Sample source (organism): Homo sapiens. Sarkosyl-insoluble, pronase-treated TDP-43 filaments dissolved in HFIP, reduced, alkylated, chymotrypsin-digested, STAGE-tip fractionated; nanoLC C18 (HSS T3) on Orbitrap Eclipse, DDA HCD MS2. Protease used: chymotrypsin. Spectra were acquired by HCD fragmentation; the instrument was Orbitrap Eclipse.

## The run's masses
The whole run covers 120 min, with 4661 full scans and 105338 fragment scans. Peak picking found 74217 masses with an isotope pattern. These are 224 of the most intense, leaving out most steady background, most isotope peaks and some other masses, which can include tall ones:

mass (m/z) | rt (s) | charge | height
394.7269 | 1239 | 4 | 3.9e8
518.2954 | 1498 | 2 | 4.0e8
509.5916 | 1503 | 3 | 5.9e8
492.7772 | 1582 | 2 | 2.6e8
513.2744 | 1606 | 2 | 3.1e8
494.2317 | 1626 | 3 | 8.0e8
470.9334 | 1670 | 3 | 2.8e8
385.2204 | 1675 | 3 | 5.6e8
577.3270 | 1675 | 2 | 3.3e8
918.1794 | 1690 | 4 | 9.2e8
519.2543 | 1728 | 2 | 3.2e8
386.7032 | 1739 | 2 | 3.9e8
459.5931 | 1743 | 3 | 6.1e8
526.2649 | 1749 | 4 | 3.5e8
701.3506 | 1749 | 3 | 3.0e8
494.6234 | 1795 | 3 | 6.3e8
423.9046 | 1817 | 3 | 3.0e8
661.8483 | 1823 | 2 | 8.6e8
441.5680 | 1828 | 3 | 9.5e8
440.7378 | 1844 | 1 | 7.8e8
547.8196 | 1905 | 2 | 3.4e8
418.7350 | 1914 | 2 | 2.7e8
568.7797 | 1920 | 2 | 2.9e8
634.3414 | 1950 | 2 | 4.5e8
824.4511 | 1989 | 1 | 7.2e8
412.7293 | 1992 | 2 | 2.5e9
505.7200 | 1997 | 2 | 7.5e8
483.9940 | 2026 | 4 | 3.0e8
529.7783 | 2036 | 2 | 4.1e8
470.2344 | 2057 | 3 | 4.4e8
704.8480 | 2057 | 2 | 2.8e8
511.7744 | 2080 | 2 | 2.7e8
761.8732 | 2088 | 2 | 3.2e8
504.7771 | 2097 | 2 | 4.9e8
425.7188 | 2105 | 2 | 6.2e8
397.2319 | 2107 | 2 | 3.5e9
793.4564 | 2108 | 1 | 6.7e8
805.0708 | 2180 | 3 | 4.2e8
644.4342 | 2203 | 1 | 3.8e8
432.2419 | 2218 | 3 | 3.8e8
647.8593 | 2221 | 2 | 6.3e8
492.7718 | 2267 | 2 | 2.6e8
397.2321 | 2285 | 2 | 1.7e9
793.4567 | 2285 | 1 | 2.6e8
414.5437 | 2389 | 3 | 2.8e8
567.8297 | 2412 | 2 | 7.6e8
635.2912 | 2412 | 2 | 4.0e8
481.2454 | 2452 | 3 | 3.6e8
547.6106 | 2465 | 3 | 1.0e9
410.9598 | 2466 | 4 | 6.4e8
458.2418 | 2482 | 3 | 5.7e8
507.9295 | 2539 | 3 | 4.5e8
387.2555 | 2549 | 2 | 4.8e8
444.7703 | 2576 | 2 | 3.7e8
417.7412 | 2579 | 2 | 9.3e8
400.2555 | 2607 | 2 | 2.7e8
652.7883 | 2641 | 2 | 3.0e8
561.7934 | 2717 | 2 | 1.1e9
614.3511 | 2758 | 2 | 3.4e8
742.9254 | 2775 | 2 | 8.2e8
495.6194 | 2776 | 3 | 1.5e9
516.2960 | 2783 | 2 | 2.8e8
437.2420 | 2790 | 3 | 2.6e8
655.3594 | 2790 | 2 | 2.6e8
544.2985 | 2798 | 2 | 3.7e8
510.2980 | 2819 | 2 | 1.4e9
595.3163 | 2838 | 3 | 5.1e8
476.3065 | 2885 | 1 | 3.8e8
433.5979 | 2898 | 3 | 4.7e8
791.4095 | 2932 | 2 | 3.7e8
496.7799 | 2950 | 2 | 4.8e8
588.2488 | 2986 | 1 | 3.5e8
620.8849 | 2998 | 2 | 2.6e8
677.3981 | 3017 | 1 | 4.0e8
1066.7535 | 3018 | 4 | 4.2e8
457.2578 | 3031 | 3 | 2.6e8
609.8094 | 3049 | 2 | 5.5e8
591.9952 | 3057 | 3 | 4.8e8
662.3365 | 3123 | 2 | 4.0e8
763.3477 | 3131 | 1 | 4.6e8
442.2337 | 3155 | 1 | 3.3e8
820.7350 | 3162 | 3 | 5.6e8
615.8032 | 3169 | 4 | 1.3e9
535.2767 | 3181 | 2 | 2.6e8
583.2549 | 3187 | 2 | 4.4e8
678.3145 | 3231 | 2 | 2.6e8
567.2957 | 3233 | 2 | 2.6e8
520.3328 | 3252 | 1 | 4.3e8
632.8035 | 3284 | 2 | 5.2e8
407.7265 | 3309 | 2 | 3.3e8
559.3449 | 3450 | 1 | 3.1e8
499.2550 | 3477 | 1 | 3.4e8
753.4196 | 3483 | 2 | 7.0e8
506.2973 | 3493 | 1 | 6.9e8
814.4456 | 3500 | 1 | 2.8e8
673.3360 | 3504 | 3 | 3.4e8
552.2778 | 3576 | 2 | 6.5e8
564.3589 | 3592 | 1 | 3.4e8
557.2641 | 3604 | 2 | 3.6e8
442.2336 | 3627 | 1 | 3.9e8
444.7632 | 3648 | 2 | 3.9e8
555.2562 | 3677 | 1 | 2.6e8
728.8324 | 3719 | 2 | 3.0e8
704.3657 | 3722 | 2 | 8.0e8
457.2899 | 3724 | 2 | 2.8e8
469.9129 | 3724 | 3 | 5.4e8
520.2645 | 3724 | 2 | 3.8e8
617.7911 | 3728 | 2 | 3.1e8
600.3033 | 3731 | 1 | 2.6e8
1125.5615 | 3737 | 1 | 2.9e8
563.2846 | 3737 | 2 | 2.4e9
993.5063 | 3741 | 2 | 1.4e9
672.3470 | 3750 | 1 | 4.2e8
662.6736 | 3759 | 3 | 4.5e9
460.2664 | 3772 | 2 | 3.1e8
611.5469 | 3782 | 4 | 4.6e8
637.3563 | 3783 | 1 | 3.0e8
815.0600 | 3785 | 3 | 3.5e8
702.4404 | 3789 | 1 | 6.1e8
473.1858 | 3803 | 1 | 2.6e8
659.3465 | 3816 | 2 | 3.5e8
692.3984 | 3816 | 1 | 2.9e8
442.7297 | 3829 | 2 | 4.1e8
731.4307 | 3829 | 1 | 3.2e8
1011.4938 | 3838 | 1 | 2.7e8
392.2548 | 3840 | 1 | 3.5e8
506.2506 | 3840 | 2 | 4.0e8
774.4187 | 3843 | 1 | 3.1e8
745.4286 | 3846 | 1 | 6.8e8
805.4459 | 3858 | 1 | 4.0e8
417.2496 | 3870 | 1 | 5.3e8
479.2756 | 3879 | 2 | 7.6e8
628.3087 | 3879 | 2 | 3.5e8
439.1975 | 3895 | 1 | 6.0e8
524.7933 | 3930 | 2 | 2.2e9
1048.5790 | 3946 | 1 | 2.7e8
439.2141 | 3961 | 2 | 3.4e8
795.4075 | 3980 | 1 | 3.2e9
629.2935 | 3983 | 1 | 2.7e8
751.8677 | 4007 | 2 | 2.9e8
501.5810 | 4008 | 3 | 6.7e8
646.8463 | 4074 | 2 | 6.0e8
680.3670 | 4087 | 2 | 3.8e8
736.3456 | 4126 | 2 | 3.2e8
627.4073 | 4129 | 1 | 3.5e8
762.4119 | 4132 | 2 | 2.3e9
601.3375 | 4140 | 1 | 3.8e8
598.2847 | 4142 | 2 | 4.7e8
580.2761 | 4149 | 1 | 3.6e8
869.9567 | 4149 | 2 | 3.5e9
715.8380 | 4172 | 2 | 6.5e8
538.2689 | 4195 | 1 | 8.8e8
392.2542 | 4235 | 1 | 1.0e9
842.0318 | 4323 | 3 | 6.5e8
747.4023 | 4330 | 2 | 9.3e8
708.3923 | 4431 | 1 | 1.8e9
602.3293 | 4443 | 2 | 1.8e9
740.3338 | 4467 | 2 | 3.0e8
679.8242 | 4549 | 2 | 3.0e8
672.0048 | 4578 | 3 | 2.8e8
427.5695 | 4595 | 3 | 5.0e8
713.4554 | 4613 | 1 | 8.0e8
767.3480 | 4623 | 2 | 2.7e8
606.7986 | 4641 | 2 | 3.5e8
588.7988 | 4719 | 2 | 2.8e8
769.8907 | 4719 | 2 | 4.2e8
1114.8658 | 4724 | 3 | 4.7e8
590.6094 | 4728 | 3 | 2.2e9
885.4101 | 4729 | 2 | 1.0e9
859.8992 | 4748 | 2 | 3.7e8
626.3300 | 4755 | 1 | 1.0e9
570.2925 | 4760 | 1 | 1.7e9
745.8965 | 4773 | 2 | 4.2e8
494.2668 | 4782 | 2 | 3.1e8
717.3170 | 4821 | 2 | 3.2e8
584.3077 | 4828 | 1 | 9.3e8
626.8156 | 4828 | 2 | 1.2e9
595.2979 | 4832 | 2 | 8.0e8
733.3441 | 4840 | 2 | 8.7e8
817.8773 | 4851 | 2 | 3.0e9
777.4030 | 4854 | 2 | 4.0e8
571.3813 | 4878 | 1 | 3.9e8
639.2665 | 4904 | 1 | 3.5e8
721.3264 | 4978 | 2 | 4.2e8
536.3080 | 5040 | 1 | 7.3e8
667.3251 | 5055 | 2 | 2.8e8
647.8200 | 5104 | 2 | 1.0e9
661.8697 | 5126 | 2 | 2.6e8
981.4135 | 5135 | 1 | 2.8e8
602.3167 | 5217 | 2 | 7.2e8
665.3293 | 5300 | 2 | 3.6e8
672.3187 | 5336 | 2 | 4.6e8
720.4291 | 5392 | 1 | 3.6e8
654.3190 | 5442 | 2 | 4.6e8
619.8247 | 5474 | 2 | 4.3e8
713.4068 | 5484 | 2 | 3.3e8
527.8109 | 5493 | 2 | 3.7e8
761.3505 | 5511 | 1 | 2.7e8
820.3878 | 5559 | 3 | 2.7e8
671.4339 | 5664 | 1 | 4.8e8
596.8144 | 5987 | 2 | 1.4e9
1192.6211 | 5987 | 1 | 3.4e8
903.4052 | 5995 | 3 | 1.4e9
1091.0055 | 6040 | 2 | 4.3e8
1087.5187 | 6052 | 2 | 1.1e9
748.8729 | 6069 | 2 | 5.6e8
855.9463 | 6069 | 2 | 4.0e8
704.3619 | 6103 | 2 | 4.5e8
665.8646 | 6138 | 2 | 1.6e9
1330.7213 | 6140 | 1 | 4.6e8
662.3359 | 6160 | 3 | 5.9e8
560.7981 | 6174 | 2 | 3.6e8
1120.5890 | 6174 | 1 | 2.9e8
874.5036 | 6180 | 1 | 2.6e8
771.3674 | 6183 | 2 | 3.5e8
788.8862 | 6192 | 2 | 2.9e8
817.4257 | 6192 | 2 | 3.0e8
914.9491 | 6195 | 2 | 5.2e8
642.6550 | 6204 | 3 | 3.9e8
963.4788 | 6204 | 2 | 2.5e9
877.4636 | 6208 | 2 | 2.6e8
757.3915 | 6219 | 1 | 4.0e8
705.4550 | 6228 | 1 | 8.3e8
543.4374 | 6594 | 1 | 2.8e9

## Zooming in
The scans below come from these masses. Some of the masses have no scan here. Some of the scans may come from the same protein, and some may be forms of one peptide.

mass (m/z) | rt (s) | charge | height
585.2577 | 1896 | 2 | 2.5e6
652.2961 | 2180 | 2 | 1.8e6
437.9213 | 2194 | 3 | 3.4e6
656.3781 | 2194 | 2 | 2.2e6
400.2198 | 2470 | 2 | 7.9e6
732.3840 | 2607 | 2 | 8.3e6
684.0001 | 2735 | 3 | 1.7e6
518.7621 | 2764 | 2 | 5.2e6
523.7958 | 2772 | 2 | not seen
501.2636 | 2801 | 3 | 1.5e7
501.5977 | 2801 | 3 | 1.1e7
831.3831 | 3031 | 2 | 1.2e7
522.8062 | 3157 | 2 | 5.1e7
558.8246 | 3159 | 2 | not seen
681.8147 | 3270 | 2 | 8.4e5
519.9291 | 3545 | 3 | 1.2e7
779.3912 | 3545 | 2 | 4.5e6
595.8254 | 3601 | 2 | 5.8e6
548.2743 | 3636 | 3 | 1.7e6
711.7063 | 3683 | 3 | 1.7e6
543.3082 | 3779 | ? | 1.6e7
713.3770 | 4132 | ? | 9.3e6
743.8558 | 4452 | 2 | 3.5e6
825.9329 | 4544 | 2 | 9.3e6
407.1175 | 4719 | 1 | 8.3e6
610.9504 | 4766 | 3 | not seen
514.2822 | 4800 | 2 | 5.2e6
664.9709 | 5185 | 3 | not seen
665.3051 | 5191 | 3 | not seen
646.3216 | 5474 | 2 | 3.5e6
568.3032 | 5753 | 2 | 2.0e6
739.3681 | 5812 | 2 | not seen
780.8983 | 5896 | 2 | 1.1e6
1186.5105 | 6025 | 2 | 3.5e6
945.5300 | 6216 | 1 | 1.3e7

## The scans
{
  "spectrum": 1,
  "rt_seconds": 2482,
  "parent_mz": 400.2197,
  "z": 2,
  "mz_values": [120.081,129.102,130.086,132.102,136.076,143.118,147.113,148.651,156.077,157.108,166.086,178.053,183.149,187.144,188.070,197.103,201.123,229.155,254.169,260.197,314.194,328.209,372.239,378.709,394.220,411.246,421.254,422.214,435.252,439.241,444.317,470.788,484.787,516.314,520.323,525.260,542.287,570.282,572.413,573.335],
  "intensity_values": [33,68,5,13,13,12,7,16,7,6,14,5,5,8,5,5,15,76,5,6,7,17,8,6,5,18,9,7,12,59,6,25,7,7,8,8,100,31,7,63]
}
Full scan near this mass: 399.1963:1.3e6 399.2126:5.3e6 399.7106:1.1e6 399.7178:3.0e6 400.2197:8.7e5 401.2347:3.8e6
Proposed peptide: RGPQMPL at M+1, fairly confident, 95%
Source protein: Protein transport protein Sec23A (SEC23A, Q15436)
Assignments: 132.102 is y1 | 229.155 is y2 | 439.241 is b4 | 570.282 is b5 | 197.103 is b2-NH3 | 422.214 is b4-NH3 | 411.246 is a4 | 542.287 is a5

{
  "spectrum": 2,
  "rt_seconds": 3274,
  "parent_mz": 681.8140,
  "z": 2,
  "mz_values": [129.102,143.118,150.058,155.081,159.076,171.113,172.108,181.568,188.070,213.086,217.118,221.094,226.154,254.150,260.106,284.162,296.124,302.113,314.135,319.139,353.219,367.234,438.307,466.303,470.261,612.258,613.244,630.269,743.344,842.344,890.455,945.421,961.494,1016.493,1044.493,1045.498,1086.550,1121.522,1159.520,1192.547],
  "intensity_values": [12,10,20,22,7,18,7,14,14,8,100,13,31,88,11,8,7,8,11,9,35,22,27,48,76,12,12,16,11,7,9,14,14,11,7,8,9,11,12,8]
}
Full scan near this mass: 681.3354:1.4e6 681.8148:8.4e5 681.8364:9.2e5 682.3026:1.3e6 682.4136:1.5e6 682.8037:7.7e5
Proposed peptide: NRQQTDMAVNW, fairly confident, 90%
Source protein: Histone deacetylase 2 (HDAC2, Q92769)
Assignments: 319.139 is y2 | 743.344 is b6 | 945.421 is b8 | 1044.493 is b9 | 302.113 is y2-NH3 | 1016.493 is a9 | 1045.498 is b9 isotope

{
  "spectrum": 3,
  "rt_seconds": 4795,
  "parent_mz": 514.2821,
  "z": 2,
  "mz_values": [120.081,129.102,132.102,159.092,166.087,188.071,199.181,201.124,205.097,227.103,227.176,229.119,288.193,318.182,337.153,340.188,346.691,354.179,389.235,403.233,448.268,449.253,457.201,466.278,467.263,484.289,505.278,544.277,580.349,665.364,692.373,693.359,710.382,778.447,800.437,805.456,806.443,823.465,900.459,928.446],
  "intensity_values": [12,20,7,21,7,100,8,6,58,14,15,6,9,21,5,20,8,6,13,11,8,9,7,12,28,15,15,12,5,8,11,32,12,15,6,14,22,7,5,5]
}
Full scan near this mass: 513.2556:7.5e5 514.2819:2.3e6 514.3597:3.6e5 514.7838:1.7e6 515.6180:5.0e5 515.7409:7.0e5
Proposed peptide: QNKLPELW, fairly confident, 90%
Source protein: SWI/SNF-related matrix-associated actin-dependent regulator of chromatin subfamily A member 2 (SMARCA2, P51531) (or a close relative)
Assignments: 205.097 is y1 | 318.182 is y2 | 544.277 is y4 | 484.289 is b4 | 710.382 is b6 | 823.465 is b7 | 354.179 is b3-NH3 | 466.278 is b4-H2O | 467.263 is b4-NH3 | 692.373 is b6-H2O | 693.359 is b6-NH3 | 346.691 is b6-H2O++ | 805.456 is b7-H2O | 806.443 is b7-NH3 | 403.233 is b7-H2O++ | 505.278 is p-H2O++ | 227.103 is int PE | 340.188 is int LPE | 159.092 is immonium W

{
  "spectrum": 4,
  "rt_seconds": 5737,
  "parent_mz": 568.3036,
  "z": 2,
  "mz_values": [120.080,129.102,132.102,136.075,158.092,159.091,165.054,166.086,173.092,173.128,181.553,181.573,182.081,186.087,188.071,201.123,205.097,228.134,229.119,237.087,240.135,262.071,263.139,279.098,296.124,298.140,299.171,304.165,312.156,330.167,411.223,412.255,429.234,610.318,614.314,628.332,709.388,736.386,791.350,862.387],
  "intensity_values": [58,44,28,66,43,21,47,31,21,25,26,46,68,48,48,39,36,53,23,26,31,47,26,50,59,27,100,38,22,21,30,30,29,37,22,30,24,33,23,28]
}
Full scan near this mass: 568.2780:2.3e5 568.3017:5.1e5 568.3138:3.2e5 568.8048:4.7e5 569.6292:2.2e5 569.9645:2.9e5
Proposed peptide: NAIIDTVINY, confident, 99%
Source protein: SWI/SNF-related matrix-associated actin-dependent regulator of chromatin subfamily A member 2 (SMARCA2, P51531)
Assignments: 182.081 is y1 | 296.124 is y2 | 186.087 is b2 | 299.171 is b3 | 412.255 is b4 | 628.332 is b6 | 279.098 is y2-NH3 | 610.318 is b6-H2O | 709.388 is b7-H2O | 158.092 is a2 | 312.156 is int IDT-H2O | 330.167 is int IDT | 429.234 is int IDTV | 136.075 is immonium Y

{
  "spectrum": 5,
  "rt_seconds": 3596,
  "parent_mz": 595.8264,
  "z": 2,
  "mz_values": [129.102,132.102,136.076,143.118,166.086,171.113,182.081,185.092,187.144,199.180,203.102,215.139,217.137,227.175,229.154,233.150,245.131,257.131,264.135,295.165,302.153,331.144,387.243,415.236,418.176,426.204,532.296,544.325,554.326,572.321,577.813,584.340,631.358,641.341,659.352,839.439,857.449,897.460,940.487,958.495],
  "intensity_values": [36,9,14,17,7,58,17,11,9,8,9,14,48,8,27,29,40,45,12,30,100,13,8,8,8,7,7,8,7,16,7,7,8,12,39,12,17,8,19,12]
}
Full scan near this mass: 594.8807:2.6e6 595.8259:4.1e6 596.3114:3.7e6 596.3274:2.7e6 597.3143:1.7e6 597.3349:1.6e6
Proposed peptide: KIC(+57.02)GLSPTTTL, confident, 99%
Source protein: Protein transport protein Sec23A (SEC23A, Q15436)
Assignments: 132.102 is y1 | 233.150 is y2 | 532.296 is y5 | 572.321 is b5 | 659.352 is b6 | 857.449 is b8 | 958.495 is b9 | 215.139 is y2-H2O | 641.341 is b6-H2O | 839.439 is b8-H2O | 940.487 is b9-H2O | 544.325 is a5 | 631.358 is a6 | 331.144 is int IC(+57.02)G | 418.176 is int C(+57.02)GLS

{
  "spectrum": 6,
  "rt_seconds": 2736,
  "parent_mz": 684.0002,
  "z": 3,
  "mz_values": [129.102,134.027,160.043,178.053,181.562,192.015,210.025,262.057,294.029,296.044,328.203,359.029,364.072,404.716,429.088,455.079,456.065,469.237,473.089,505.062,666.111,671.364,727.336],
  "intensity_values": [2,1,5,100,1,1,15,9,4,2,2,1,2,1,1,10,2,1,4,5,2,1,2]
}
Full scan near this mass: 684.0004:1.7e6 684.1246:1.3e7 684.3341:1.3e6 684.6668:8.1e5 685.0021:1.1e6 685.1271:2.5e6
Proposed peptide: GRMVQVHELGC(+57.02)EGISKSY, tentative, 60%
Source protein: Protein transport protein Sec23A (SEC23A, Q15436), if the peptide is right
Assignments: 671.364 is b6 | 404.716 is b7++ | 469.237 is b8++ | 727.336 is b13++

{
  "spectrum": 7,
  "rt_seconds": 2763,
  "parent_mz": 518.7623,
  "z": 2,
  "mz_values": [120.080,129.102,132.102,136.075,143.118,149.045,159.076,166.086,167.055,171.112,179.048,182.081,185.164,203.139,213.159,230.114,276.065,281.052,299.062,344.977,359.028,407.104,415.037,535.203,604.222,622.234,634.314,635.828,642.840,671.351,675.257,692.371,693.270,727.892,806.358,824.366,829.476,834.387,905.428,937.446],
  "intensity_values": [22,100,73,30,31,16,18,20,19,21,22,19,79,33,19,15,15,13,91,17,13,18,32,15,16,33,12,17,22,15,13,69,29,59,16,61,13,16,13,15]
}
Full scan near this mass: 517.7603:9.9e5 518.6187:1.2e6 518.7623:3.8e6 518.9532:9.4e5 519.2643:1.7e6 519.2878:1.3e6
Proposed peptide: VIKC(+57.02)DMSAL, confident, 98%
Source protein: SWI/SNF-related matrix-associated actin-dependent regulator of chromatin subfamily A member 2 (SMARCA2, P51531) (or a close relative)
Assignments: 132.102 is y1 | 203.139 is y2 | 824.366 is y7 | 937.446 is y8 | 213.159 is b2 | 834.387 is b7 | 905.428 is b8 | 806.358 is y7-H2O | 185.164 is a2 | 407.104 is int C(+57.02)DM | 535.203 is int KC(+57.02)DM

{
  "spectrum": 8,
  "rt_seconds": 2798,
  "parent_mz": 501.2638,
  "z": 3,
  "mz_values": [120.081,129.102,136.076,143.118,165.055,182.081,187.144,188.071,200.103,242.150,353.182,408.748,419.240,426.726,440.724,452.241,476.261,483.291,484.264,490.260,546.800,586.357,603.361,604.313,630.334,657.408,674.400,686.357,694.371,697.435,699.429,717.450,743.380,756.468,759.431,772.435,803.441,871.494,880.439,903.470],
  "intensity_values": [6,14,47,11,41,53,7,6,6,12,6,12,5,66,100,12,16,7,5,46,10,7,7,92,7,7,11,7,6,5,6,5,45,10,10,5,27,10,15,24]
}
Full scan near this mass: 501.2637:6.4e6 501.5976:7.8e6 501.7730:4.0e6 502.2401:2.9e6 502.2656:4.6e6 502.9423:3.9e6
Proposed peptide: ANRAATTGHVIDIY, confident, 99%
Source protein: Protein transport protein Sec23A (SEC23A, Q15436)
Assignments: 182.081 is y1 | 484.264 is b5 | 686.357 is b7 | 743.380 is b8 | 880.439 is b9 | 440.724 is b9++ | 490.260 is b10++ | 546.800 is b11++ | 604.313 is b12++ | 136.076 is immonium Y

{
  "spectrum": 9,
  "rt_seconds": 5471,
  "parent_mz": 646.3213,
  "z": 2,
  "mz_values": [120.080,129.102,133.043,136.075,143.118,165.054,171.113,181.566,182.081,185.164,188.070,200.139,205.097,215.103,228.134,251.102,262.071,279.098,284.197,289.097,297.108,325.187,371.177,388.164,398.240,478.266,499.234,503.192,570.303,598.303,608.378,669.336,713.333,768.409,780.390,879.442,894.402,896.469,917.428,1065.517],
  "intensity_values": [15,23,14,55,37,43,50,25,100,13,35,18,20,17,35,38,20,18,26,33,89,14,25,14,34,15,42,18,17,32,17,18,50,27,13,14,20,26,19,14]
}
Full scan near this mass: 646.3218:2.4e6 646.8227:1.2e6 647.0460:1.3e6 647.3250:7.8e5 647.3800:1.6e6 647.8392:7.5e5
Proposed peptide: AVLNPLC(+57.02)QVDY, confident, 99%
Source protein: Protein transport protein Sec23A (SEC23A, Q15436) (or a close relative)
Assignments: 182.081 is y1 | 297.108 is y2 | 894.402 is y7 | 171.113 is b2 | 284.197 is b3 | 398.240 is b4 | 608.378 is b6 | 768.409 is b7 | 896.469 is b8 | 279.098 is y2-H2O | 478.266 is b5-NH3 | 879.442 is b8-NH3 | 143.118 is a2 | 200.139 is int LN-CO | 215.103 is int VD | 228.134 is int LN | 289.097 is int C(+57.02)Q | 325.187 is int LNP | 371.177 is int PLC(+57.02) | 388.164 is int C(+57.02)QV | 499.234 is int PLC(+57.02)Q | 503.192 is int C(+57.02)QVD | 598.303 is int PLC(+57.02)QV | 713.333 is int PLC(+57.02)QVD | 133.043 is immonium C(cam) | 136.075 is immonium Y

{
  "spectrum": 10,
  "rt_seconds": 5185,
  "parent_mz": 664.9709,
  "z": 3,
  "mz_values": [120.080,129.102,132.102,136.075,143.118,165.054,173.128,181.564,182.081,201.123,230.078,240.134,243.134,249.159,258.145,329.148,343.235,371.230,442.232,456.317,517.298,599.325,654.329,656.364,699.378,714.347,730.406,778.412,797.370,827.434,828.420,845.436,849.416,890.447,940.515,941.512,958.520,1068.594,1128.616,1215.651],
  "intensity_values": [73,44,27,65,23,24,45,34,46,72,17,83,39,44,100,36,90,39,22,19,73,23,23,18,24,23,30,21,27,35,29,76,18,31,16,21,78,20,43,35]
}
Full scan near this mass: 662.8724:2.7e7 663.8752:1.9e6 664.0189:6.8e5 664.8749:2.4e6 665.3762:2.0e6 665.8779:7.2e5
Proposed peptide: YIDIDIHHGDGVEEAFY, tentative, 60%
Source protein: Histone deacetylase 2 (HDAC2, Q92769) (or a close relative), if the peptide is right
Assignments: 182.081 is y1 | 329.148 is y2 | 797.370 is b14++ | 249.159 is a2 | 120.080 is immonium F | 136.075 is immonium Y
Probably mixed in: LSGLLDNVKQEL [z=2] - 132.102 is y1 | 201.123 is b2 | 258.145 is b3 | 371.230 is b4 | 517.298 is y4 | 730.406 is y6 | 845.436 is y7 | 958.520 is y8 | 1215.651 is y11

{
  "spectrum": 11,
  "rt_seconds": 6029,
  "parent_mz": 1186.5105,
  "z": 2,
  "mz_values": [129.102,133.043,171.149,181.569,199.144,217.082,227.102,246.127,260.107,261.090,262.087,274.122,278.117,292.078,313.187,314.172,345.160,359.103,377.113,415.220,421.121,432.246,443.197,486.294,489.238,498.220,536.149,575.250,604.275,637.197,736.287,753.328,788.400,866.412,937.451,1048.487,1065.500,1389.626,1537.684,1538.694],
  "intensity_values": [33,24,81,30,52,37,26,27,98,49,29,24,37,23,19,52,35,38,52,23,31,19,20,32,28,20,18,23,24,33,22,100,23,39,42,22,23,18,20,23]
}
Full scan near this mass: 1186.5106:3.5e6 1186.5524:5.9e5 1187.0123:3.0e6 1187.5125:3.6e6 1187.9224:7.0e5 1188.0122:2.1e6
Proposed peptide: VVDTC(+57.02)MEDEDLQALKESMQM, confident, 99%
Source protein: Protein transport protein Sec23A (SEC23A, Q15436)
Assignments: 278.117 is y2 | 753.328 is y6 | 866.412 is y7 | 937.451 is y8 | 1065.500 is y9 | 1537.684 is y13 | 199.144 is b2 | 314.172 is b3 | 415.220 is b4 | 575.250 is b5 | 260.107 is y2-H2O | 261.090 is y2-NH3 | 1048.487 is y9-NH3 | 171.149 is a2 | 217.082 is int DT | 262.087 is int TC(+57.02) | 292.078 is int C(+57.02)M | 313.187 is int LQA | 359.103 is int DTC(+57.02)-H2O | 377.113 is int DTC(+57.02) | 421.121 is int C(+57.02)ME | 536.149 is int C(+57.02)MED | 133.043 is immonium C(cam) | 1538.694 is y13 isotope

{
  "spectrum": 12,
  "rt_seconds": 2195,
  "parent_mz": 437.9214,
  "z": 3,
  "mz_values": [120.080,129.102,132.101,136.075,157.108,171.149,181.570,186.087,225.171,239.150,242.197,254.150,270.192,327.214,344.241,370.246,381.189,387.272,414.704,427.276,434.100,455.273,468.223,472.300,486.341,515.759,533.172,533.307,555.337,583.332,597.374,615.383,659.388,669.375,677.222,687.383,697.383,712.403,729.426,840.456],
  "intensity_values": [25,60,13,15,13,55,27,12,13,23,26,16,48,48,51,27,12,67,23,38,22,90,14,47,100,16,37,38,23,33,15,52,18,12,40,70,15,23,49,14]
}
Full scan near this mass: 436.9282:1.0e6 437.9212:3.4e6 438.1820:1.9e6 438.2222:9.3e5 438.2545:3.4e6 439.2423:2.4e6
Proposed peptide: RIGQQNEVRVL, confident, 99%
Source protein: SWI/SNF-related matrix-associated actin-dependent regulator of chromatin subfamily A member 2 (SMARCA2, P51531) (or a close relative)
Assignments: 132.101 is y1 | 387.272 is y3 | 486.341 is y4 | 615.383 is y5 | 729.426 is y6 | 270.192 is b2 | 327.214 is b3 | 455.273 is b4 | 583.332 is b5 | 370.246 is y3-NH3 | 597.374 is y5-H2O | 712.403 is y6-NH3 | 840.456 is y7-NH3 | 242.197 is a2 | 427.276 is a4 | 555.337 is a5 | 186.087 is int GQ

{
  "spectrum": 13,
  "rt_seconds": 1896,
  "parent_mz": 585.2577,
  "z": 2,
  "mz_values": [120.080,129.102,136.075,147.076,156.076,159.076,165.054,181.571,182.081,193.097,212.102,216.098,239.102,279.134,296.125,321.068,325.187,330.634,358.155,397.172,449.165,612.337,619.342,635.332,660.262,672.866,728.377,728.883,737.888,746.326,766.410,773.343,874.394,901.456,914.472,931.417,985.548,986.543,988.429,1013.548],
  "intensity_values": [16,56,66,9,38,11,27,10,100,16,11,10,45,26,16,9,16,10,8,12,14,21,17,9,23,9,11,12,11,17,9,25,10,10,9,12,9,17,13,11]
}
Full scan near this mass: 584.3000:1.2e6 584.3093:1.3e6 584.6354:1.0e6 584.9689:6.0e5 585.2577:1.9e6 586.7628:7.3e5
Proposed peptide: KC(+57.02)C(+57.02)PNLTGGY, confident, 99%
Source protein: Protein transport protein Sec23A (SEC23A, Q15436)
Assignments: 182.081 is y1 | 239.102 is y2 | 296.125 is y3 | 397.172 is y4 | 449.165 is b3 | 660.262 is b5 | 330.634 is b5++ | 773.343 is b6 | 874.394 is b7 | 931.417 is b8 | 988.429 is b9 | 159.076 is int TG | 212.102 is int PN | 216.098 is int TGG | 321.068 is int C(+57.02)C(+57.02) | 325.187 is int PNL | 136.075 is immonium Y

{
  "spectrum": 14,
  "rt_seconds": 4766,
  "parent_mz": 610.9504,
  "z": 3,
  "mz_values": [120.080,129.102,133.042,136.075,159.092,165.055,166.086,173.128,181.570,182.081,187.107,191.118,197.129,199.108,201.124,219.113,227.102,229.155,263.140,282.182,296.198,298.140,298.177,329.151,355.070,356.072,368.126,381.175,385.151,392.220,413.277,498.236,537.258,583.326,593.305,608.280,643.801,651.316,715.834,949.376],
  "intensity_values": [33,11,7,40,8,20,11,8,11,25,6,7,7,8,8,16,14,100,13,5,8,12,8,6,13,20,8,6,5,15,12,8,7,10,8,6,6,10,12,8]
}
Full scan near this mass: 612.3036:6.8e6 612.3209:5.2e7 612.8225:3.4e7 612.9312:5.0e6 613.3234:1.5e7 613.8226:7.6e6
Proposed peptide: IDIDIHHGDGVEEAFY at M+1, fairly confident, 90%
Source protein: Histone deacetylase 2 (HDAC2, Q92769) (or a close relative)
Assignments: 182.081 is y1 | 329.151 is y2 | 537.258 is b10++ | 651.316 is b12++ | 715.834 is b13++ | 201.124 is a2 | 120.080 is immonium F | 136.075 is immonium Y

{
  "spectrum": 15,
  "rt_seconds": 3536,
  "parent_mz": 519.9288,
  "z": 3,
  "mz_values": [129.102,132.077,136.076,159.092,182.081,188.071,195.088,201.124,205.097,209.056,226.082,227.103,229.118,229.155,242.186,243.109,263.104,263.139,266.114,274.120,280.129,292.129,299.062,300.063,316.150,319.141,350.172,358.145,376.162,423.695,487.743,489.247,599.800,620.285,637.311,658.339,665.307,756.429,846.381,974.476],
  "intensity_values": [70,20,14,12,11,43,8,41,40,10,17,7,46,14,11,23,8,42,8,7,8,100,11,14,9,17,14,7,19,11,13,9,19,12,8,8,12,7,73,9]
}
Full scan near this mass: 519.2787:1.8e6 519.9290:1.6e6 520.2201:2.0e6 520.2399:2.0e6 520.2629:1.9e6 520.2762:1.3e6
Proposed peptide: NQVEIKPEMIGHY, confident, 99%
Source protein: Small ribosomal subunit protein uS19 (RPS15, P62841)
Assignments: 182.081 is y1 | 319.141 is y2 | 376.162 is y3 | 489.247 is y4 | 620.285 is y5 | 846.381 is y7 | 423.695 is y7++ | 974.476 is y8 | 487.743 is y8++ | 658.339 is y11++ | 243.109 is b2 | 599.800 is y10-H2O++ | 226.082 is b2-NH3 | 358.145 is int PEM | 665.307 is int PEMIGH | 136.076 is immonium Y

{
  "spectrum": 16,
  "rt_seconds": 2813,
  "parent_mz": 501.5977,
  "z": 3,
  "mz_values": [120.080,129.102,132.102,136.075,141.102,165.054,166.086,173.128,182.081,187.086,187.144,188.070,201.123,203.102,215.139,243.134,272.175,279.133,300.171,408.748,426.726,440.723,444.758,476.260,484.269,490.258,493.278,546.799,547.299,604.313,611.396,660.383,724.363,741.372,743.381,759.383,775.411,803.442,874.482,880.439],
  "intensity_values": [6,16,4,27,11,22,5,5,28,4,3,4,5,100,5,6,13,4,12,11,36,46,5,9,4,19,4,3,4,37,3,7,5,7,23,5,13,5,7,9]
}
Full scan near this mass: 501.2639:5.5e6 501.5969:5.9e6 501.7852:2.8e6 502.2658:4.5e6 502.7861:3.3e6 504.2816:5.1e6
Proposed peptide: ANRAATTGHVIDIY at M+1, confident, 99%
Source protein: Protein transport protein Sec23A (SEC23A, Q15436)
Assignments: 182.081 is y1 | 743.381 is b8 | 880.439 is b9 | 440.723 is b9++ | 490.258 is b10++ | 546.799 is b11++ | 604.313 is b12++ | 136.075 is immonium Y | 547.299 is b11++ isotope

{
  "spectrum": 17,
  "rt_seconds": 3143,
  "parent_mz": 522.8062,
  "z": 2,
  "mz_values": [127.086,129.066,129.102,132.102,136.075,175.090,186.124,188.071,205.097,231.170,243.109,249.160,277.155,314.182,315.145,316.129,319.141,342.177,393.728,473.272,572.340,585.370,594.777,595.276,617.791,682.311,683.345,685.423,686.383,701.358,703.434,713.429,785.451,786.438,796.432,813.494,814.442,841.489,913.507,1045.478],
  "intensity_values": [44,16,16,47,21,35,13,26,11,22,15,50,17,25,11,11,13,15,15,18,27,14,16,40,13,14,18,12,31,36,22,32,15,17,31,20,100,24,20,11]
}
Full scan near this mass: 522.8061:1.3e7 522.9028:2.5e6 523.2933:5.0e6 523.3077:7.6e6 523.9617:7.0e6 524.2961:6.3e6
Proposed peptide: GAGGVGKSSLVL, confident, 99%
Source protein: GTP-binding protein Di-Ras1 (DIRAS1, O95057) (or a close relative)
Assignments: 132.102 is y1 | 231.170 is y2 | 703.434 is y7 | 129.066 is b2 | 243.109 is b4 | 342.177 is b5 | 701.358 is b9 | 814.442 is b10 | 913.507 is b11 | 685.423 is y7-H2O | 683.345 is b9-H2O | 796.432 is b10-H2O | 314.182 is a5

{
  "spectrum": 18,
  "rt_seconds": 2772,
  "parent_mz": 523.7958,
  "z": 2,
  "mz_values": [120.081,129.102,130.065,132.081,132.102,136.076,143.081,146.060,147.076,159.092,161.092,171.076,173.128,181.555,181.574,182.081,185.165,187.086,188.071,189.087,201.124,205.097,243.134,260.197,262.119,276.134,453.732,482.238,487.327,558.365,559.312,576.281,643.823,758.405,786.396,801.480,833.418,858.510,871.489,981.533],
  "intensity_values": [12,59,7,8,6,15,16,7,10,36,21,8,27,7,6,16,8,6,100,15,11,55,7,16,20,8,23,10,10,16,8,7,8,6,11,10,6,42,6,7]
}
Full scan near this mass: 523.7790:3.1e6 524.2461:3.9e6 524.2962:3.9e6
Proposed peptide: STGGSVAGAVKL, confident, 99%
Source protein: Histone deacetylase 2 (HDAC2, Q92769)
Assignments: 132.102 is y1 | 260.197 is y2 | 487.327 is y5 | 558.365 is y6 | 801.480 is y9 | 858.510 is y10 | 189.087 is b2 | 171.076 is b2-H2O | 161.092 is a2

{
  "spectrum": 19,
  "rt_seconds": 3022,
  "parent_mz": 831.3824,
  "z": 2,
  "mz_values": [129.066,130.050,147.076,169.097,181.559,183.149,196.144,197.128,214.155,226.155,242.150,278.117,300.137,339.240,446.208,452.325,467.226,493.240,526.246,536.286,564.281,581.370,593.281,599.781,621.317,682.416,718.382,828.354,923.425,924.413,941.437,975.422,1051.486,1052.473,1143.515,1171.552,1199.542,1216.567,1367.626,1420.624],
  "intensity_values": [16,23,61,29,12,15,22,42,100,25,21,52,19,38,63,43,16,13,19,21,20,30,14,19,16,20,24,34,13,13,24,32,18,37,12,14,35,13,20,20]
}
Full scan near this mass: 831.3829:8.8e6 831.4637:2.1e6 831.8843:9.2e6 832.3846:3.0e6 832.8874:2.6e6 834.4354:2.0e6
Proposed peptide: QITDTTGSHQFPAMQ, fairly confident, 90%
Source protein: GTP-binding protein Di-Ras1 (DIRAS1, O95057) (or a close relative)
Assignments: 147.076 is y1 | 278.117 is y2 | 446.208 is y4 | 593.281 is y5 | 1420.624 is y13 | 242.150 is b2 | 941.437 is b9 | 1216.567 is b11 | 129.066 is y1-H2O | 130.050 is y1-NH3 | 923.425 is b9-H2O | 924.413 is b9-NH3 | 1051.486 is b10-H2O | 1052.473 is b10-NH3 | 526.246 is b10-H2O++ | 1199.542 is b11-NH3 | 599.781 is b11-H2O++ | 1367.626 is b13-NH3 | 214.155 is a2 | 169.097 is int PA | 300.137 is int PAM

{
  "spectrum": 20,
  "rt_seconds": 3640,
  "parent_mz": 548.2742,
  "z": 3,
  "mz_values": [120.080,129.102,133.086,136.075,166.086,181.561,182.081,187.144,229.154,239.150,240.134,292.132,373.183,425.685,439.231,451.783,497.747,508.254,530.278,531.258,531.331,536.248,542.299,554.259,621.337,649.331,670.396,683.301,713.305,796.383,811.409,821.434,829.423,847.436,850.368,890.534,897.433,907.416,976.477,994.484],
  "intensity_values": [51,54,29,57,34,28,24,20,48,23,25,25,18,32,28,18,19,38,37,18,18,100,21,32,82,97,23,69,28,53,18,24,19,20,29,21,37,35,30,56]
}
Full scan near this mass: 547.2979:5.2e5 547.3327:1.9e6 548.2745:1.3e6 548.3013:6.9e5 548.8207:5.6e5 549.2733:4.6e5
Proposed peptide: RDTYIPTIEDTYR, confident, 99%
Source protein: GTP-binding protein Di-Ras1 (DIRAS1, O95057)
Assignments: 439.231 is y3 | 554.259 is y4 | 683.301 is y5 | 796.383 is y6 | 897.433 is y7 | 994.484 is y8 | 497.747 is y8++ | 373.183 is b3 | 536.248 is b4 | 649.331 is b5 | 847.436 is b7 | 976.477 is y8-H2O | 829.423 is b7-H2O | 508.254 is a4 | 621.337 is a5 | 136.075 is immonium Y

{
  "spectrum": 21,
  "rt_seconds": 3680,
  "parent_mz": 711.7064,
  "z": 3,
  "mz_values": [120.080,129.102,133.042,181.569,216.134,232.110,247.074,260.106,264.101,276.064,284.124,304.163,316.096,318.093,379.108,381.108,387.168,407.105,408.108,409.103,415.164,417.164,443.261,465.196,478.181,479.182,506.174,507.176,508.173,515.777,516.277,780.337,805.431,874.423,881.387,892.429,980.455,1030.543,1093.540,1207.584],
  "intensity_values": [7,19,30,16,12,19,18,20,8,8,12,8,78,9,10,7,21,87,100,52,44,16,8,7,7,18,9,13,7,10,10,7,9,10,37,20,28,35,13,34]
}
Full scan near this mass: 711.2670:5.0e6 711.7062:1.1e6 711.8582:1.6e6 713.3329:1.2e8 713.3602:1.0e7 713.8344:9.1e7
Proposed peptide: EVVNQHNAPIPQGGRGAIQF at M+1, tentative, 60%
Source protein: Protein transport protein Sec23A (SEC23A, Q15436), if the peptide is right
Assignments: 805.431 is y8 | 1030.543 is y10 | 515.777 is y10++ | 892.429 is b8 | 874.423 is b8-H2O | 120.080 is immonium F | 516.277 is y10++ isotope

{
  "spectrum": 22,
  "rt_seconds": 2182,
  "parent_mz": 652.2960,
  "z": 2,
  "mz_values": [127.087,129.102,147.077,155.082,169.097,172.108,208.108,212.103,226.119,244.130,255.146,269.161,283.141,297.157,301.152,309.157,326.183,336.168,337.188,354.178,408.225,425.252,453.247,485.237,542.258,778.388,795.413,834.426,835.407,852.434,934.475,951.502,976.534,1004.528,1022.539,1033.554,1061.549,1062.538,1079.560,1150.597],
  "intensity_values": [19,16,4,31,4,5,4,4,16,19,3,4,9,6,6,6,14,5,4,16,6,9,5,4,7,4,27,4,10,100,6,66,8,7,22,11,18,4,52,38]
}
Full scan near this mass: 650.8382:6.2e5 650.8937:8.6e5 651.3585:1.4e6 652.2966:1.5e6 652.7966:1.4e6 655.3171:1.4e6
Proposed peptide: GPPGDPGSPGSPGPAG, fairly confident, 90%
Assignments: 147.077 is y2 | 244.130 is y3 | 301.152 is y4 | 485.237 is y6 | 542.258 is y7 | 155.082 is b2 | 309.157 is b4 | 226.119 is y3-H2O | 283.141 is y4-H2O | 127.087 is a2

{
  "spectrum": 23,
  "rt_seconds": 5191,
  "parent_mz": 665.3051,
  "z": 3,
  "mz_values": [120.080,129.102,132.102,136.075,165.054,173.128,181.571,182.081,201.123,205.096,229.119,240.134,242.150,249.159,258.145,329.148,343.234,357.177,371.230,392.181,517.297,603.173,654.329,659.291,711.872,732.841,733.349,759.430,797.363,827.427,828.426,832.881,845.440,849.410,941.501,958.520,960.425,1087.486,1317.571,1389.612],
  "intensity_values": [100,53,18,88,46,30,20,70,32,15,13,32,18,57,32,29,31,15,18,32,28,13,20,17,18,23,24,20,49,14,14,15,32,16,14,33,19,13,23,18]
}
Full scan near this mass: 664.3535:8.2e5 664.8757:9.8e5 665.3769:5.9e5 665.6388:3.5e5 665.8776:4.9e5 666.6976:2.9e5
Proposed peptide: YIDIDIHHGDGVEEAFY at M+1, fairly confident, 90%
Source protein: Histone deacetylase 2 (HDAC2, Q92769) (or a close relative)
Assignments: 182.081 is y1 | 329.148 is y2 | 392.181 is b3 | 732.841 is b13++ | 797.363 is b14++ | 832.881 is b15++ | 249.159 is a2 | 659.291 is p-NH3+++ | 201.123 is int ID-CO | 229.119 is int ID | 120.080 is immonium F | 136.075 is immonium Y | 733.349 is b13++ isotope

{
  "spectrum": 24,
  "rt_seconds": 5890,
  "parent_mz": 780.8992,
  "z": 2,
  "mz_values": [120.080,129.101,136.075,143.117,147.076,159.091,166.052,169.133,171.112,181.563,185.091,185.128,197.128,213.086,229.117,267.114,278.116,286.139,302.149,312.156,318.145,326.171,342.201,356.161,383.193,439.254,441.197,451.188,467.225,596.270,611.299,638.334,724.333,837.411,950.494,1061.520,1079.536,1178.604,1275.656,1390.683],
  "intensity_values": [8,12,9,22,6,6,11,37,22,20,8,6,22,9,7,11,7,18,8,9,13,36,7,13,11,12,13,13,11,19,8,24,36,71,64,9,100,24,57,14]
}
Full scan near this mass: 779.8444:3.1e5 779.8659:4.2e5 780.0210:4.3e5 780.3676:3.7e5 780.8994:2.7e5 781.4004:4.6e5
Proposed peptide: GLDPVEILQEREY, confident, 99%
Source protein: SWI/SNF-related matrix-associated actin-dependent regulator of chromatin subfamily A member 2 (SMARCA2, P51531) (or a close relative)
Assignments: 467.225 is y3 | 596.270 is y4 | 724.333 is y5 | 837.411 is y6 | 950.494 is y7 | 1079.536 is y8 | 1178.604 is y9 | 1275.656 is y10 | 638.334 is y10++ | 1390.683 is y11 | 171.112 is b2 | 286.139 is b3 | 383.193 is b4 | 611.299 is b6 | 1061.520 is y8-H2O | 143.117 is a2 | 169.133 is int PV-CO | 185.091 is int DP-CO | 197.128 is int PV | 213.086 is int DP | 229.117 is int LD | 312.156 is int DPV | 326.171 is int LDP | 342.201 is int VEI | 439.254 is int PVEI | 441.197 is int DPVE | 136.075 is immonium Y

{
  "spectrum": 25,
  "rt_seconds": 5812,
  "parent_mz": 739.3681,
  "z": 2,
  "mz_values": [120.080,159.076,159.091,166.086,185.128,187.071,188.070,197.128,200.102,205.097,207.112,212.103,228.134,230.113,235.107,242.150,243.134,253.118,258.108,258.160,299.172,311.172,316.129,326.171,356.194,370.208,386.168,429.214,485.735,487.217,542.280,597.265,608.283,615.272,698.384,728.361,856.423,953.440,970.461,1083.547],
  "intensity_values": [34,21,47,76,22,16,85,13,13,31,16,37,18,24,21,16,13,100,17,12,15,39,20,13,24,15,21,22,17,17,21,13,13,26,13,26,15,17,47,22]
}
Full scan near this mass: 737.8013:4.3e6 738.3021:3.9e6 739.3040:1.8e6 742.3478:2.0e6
Proposed peptide: ADAQTQIQNIAASF, confident, 99%
Source protein: Protein transport protein Sec23A (SEC23A, Q15436)
Assignments: 166.086 is y1 | 253.118 is y2 | 187.071 is b2 | 258.108 is b3 | 386.168 is b4 | 487.217 is b5 | 615.272 is b6 | 728.361 is b7 | 856.423 is b8 | 970.461 is b9 | 1083.547 is b10 | 235.107 is y2-H2O | 597.265 is b6-H2O | 953.440 is b9-NH3 | 159.076 is a2 | 230.113 is a3 | 185.128 is int IA | 200.102 is int AQ | 228.134 is int NI | 242.150 is int QI | 299.172 is int NIA | 356.194 is int IQN | 370.208 is int QIQ | 120.080 is immonium F

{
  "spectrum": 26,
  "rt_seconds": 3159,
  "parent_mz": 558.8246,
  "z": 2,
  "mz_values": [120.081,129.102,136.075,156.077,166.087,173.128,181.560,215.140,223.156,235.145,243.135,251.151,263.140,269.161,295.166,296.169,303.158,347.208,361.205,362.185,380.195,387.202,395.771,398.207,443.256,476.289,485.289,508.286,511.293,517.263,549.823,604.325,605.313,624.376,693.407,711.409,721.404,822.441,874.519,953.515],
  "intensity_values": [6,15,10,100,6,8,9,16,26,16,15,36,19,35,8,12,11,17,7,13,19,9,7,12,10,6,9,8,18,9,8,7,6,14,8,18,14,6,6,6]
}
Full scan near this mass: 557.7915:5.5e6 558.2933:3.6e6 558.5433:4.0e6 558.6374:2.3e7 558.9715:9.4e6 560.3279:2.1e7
Proposed peptide: no reliable match

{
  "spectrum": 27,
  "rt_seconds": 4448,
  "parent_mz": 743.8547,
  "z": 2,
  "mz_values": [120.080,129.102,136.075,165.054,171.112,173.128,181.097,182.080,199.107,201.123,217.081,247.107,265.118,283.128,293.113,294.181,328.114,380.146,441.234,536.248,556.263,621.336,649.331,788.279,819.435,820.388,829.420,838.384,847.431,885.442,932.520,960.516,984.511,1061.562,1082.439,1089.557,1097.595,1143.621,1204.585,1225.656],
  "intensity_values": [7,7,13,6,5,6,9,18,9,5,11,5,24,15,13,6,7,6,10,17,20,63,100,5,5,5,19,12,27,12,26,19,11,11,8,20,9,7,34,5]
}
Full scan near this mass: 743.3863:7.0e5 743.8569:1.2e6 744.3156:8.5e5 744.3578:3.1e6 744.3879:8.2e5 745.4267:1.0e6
Relative to scan 20, this peptide measures about 156.11 Da lighter. Recurring here: scan 20's b4, b5 and b7. Moved by the same mass: scan 20's y3 to 283.128 (y2 here), y8 to 838.384 (y7 here).
Proposed peptide: RDTYIPTIEDTY, confident, 99%
Source protein: GTP-binding protein Di-Ras1 (DIRAS1, O95057)
Assignments: 182.080 is y1 | 283.128 is y2 | 838.384 is y7 | 536.248 is b4 | 649.331 is b5 | 847.431 is b7 | 960.516 is b8 | 1089.557 is b9 | 1204.585 is b10 | 265.118 is y2-H2O | 380.146 is y3-H2O | 829.420 is b7-H2O | 621.336 is a5 | 819.435 is a7 | 932.520 is a8 | 1061.562 is a9 | 171.112 is int PT-CO | 181.097 is int PT-H2O | 199.107 is int PT | 217.081 is int DT | 441.234 is int PTIE | 556.263 is int PTIED | 136.075 is immonium Y

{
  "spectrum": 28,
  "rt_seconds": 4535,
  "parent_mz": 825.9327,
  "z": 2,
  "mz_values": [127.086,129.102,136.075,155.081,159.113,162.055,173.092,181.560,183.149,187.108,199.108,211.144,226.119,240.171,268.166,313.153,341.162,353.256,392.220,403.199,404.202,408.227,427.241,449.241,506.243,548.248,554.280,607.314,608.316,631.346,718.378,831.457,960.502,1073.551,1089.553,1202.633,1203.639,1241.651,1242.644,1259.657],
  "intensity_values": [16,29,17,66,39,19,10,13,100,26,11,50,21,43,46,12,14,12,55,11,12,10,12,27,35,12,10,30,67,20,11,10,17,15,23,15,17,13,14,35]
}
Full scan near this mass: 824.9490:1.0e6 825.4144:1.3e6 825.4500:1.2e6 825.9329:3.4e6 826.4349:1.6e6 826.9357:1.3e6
Proposed peptide: SVTSKQSLEELGPIY, confident, 99%
Source protein: GTP-binding protein Di-Ras1 (DIRAS1, O95057)
Assignments: 392.220 is y3 | 449.241 is y4 | 187.108 is b2 | 631.346 is b6 | 718.378 is b7 | 831.457 is b8 | 960.502 is b9 | 1089.553 is b10 | 1202.633 is b11 | 1259.657 is b12 | 1241.651 is b12-H2O | 1242.644 is b12-NH3 | 159.113 is a2 | 268.166 is int LGP | 136.075 is immonium Y | 1203.639 is b11 isotope

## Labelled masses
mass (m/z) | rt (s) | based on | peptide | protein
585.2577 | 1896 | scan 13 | KC(+57.02)C(+57.02)PNLTGGY | SEC23A
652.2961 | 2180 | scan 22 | GPPGDPGSPGSPGPAG | -
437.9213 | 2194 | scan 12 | RIGQQNEVRVL | SMARCA2 (or a close relative)
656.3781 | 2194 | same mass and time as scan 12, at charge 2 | RIGQQNEVRVL | SMARCA2 (or a close relative)
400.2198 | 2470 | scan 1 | RGPQMPL at M+1 | SEC23A
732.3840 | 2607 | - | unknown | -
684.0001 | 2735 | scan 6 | GRMVQVHELGC(+57.02)EGISKSY (uncertain) | SEC23A, if the peptide is right
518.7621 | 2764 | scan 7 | VIKC(+57.02)DMSAL | SMARCA2 (or a close relative)
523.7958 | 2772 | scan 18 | STGGSVAGAVKL | HDAC2
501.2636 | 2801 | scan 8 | ANRAATTGHVIDIY | SEC23A
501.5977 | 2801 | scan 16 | ANRAATTGHVIDIY at M+1 | SEC23A
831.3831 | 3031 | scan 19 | QITDTTGSHQFPAMQ | DIRAS1 (or a close relative)
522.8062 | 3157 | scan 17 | GAGGVGKSSLVL | DIRAS1 (or a close relative)
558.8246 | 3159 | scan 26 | unknown | -
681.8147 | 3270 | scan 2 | NRQQTDMAVNW | HDAC2
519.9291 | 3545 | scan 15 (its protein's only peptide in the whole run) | NQVEIKPEMIGHY | RPS15 (rests on one peptide)
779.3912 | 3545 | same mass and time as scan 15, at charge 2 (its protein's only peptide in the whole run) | NQVEIKPEMIGHY | RPS15 (rests on one peptide)
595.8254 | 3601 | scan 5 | KIC(+57.02)GLSPTTTL | SEC23A
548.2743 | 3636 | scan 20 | RDTYIPTIEDTYR | DIRAS1
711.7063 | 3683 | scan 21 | EVVNQHNAPIPQGGRGAIQF at M+1 (uncertain) | SEC23A, if the peptide is right
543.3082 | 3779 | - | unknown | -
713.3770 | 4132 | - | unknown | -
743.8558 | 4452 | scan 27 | RDTYIPTIEDTY | DIRAS1
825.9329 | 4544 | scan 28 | SVTSKQSLEELGPIY | DIRAS1
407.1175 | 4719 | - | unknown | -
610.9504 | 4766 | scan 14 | IDIDIHHGDGVEEAFY at M+1 | HDAC2 (or a close relative)
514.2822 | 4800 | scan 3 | QNKLPELW | SMARCA2 (or a close relative)
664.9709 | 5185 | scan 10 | YIDIDIHHGDGVEEAFY (uncertain) | HDAC2 (or a close relative), if the peptide is right
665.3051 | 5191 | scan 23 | YIDIDIHHGDGVEEAFY at M+1 | HDAC2 (or a close relative)
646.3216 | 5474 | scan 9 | AVLNPLC(+57.02)QVDY | SEC23A (or a close relative)
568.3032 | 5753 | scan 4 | NAIIDTVINY | SMARCA2
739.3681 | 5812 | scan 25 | ADAQTQIQNIAASF | SEC23A
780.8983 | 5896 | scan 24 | GLDPVEILQEREY | SMARCA2 (or a close relative)
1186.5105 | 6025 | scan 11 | VVDTC(+57.02)MEDEDLQALKESMQM | SEC23A
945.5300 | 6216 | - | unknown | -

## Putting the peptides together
- Scans 1, 5, 8, 9, 11, 13, 16 and 25: 7 peptides of Protein transport protein Sec23A (SEC23A, Q15436). These scans cover residues 68-78, 123-129, 134-153, 335-348, 361-370, 447-457 and 504-517 of its 765 residues. 1 of the peptides could also come from a close relative. Scans 6 and 21 may belong here too.
- Scans 2, 14, 18 and 23: 4 peptides of Histone deacetylase 2 (HDAC2, Q92769). These scans cover residues 114-136 and 173-189 of its 488 residues. 2 of the peptides could also come from a close relative. Scan 10 may belong here too.
- Scans 3, 4, 7, 12 and 24: 5 peptides of SWI/SNF-related matrix-associated actin-dependent regulator of chromatin subfamily A member 2 (SMARCA2, P51531). These scans cover residues 336-348, 885-892, 965-973, 1162-1172 and 1388-1397 of its 1590 residues. 4 of the peptides could also come from a close relative.
- Scans 17, 19, 20, 27 and 28: 5 peptides of GTP-binding protein Di-Ras1 (DIRAS1, O95057). These scans cover residues 14-25, 33-45, 58-72 and 87-101 of its 198 residues. 2 of the peptides could also come from a close relative.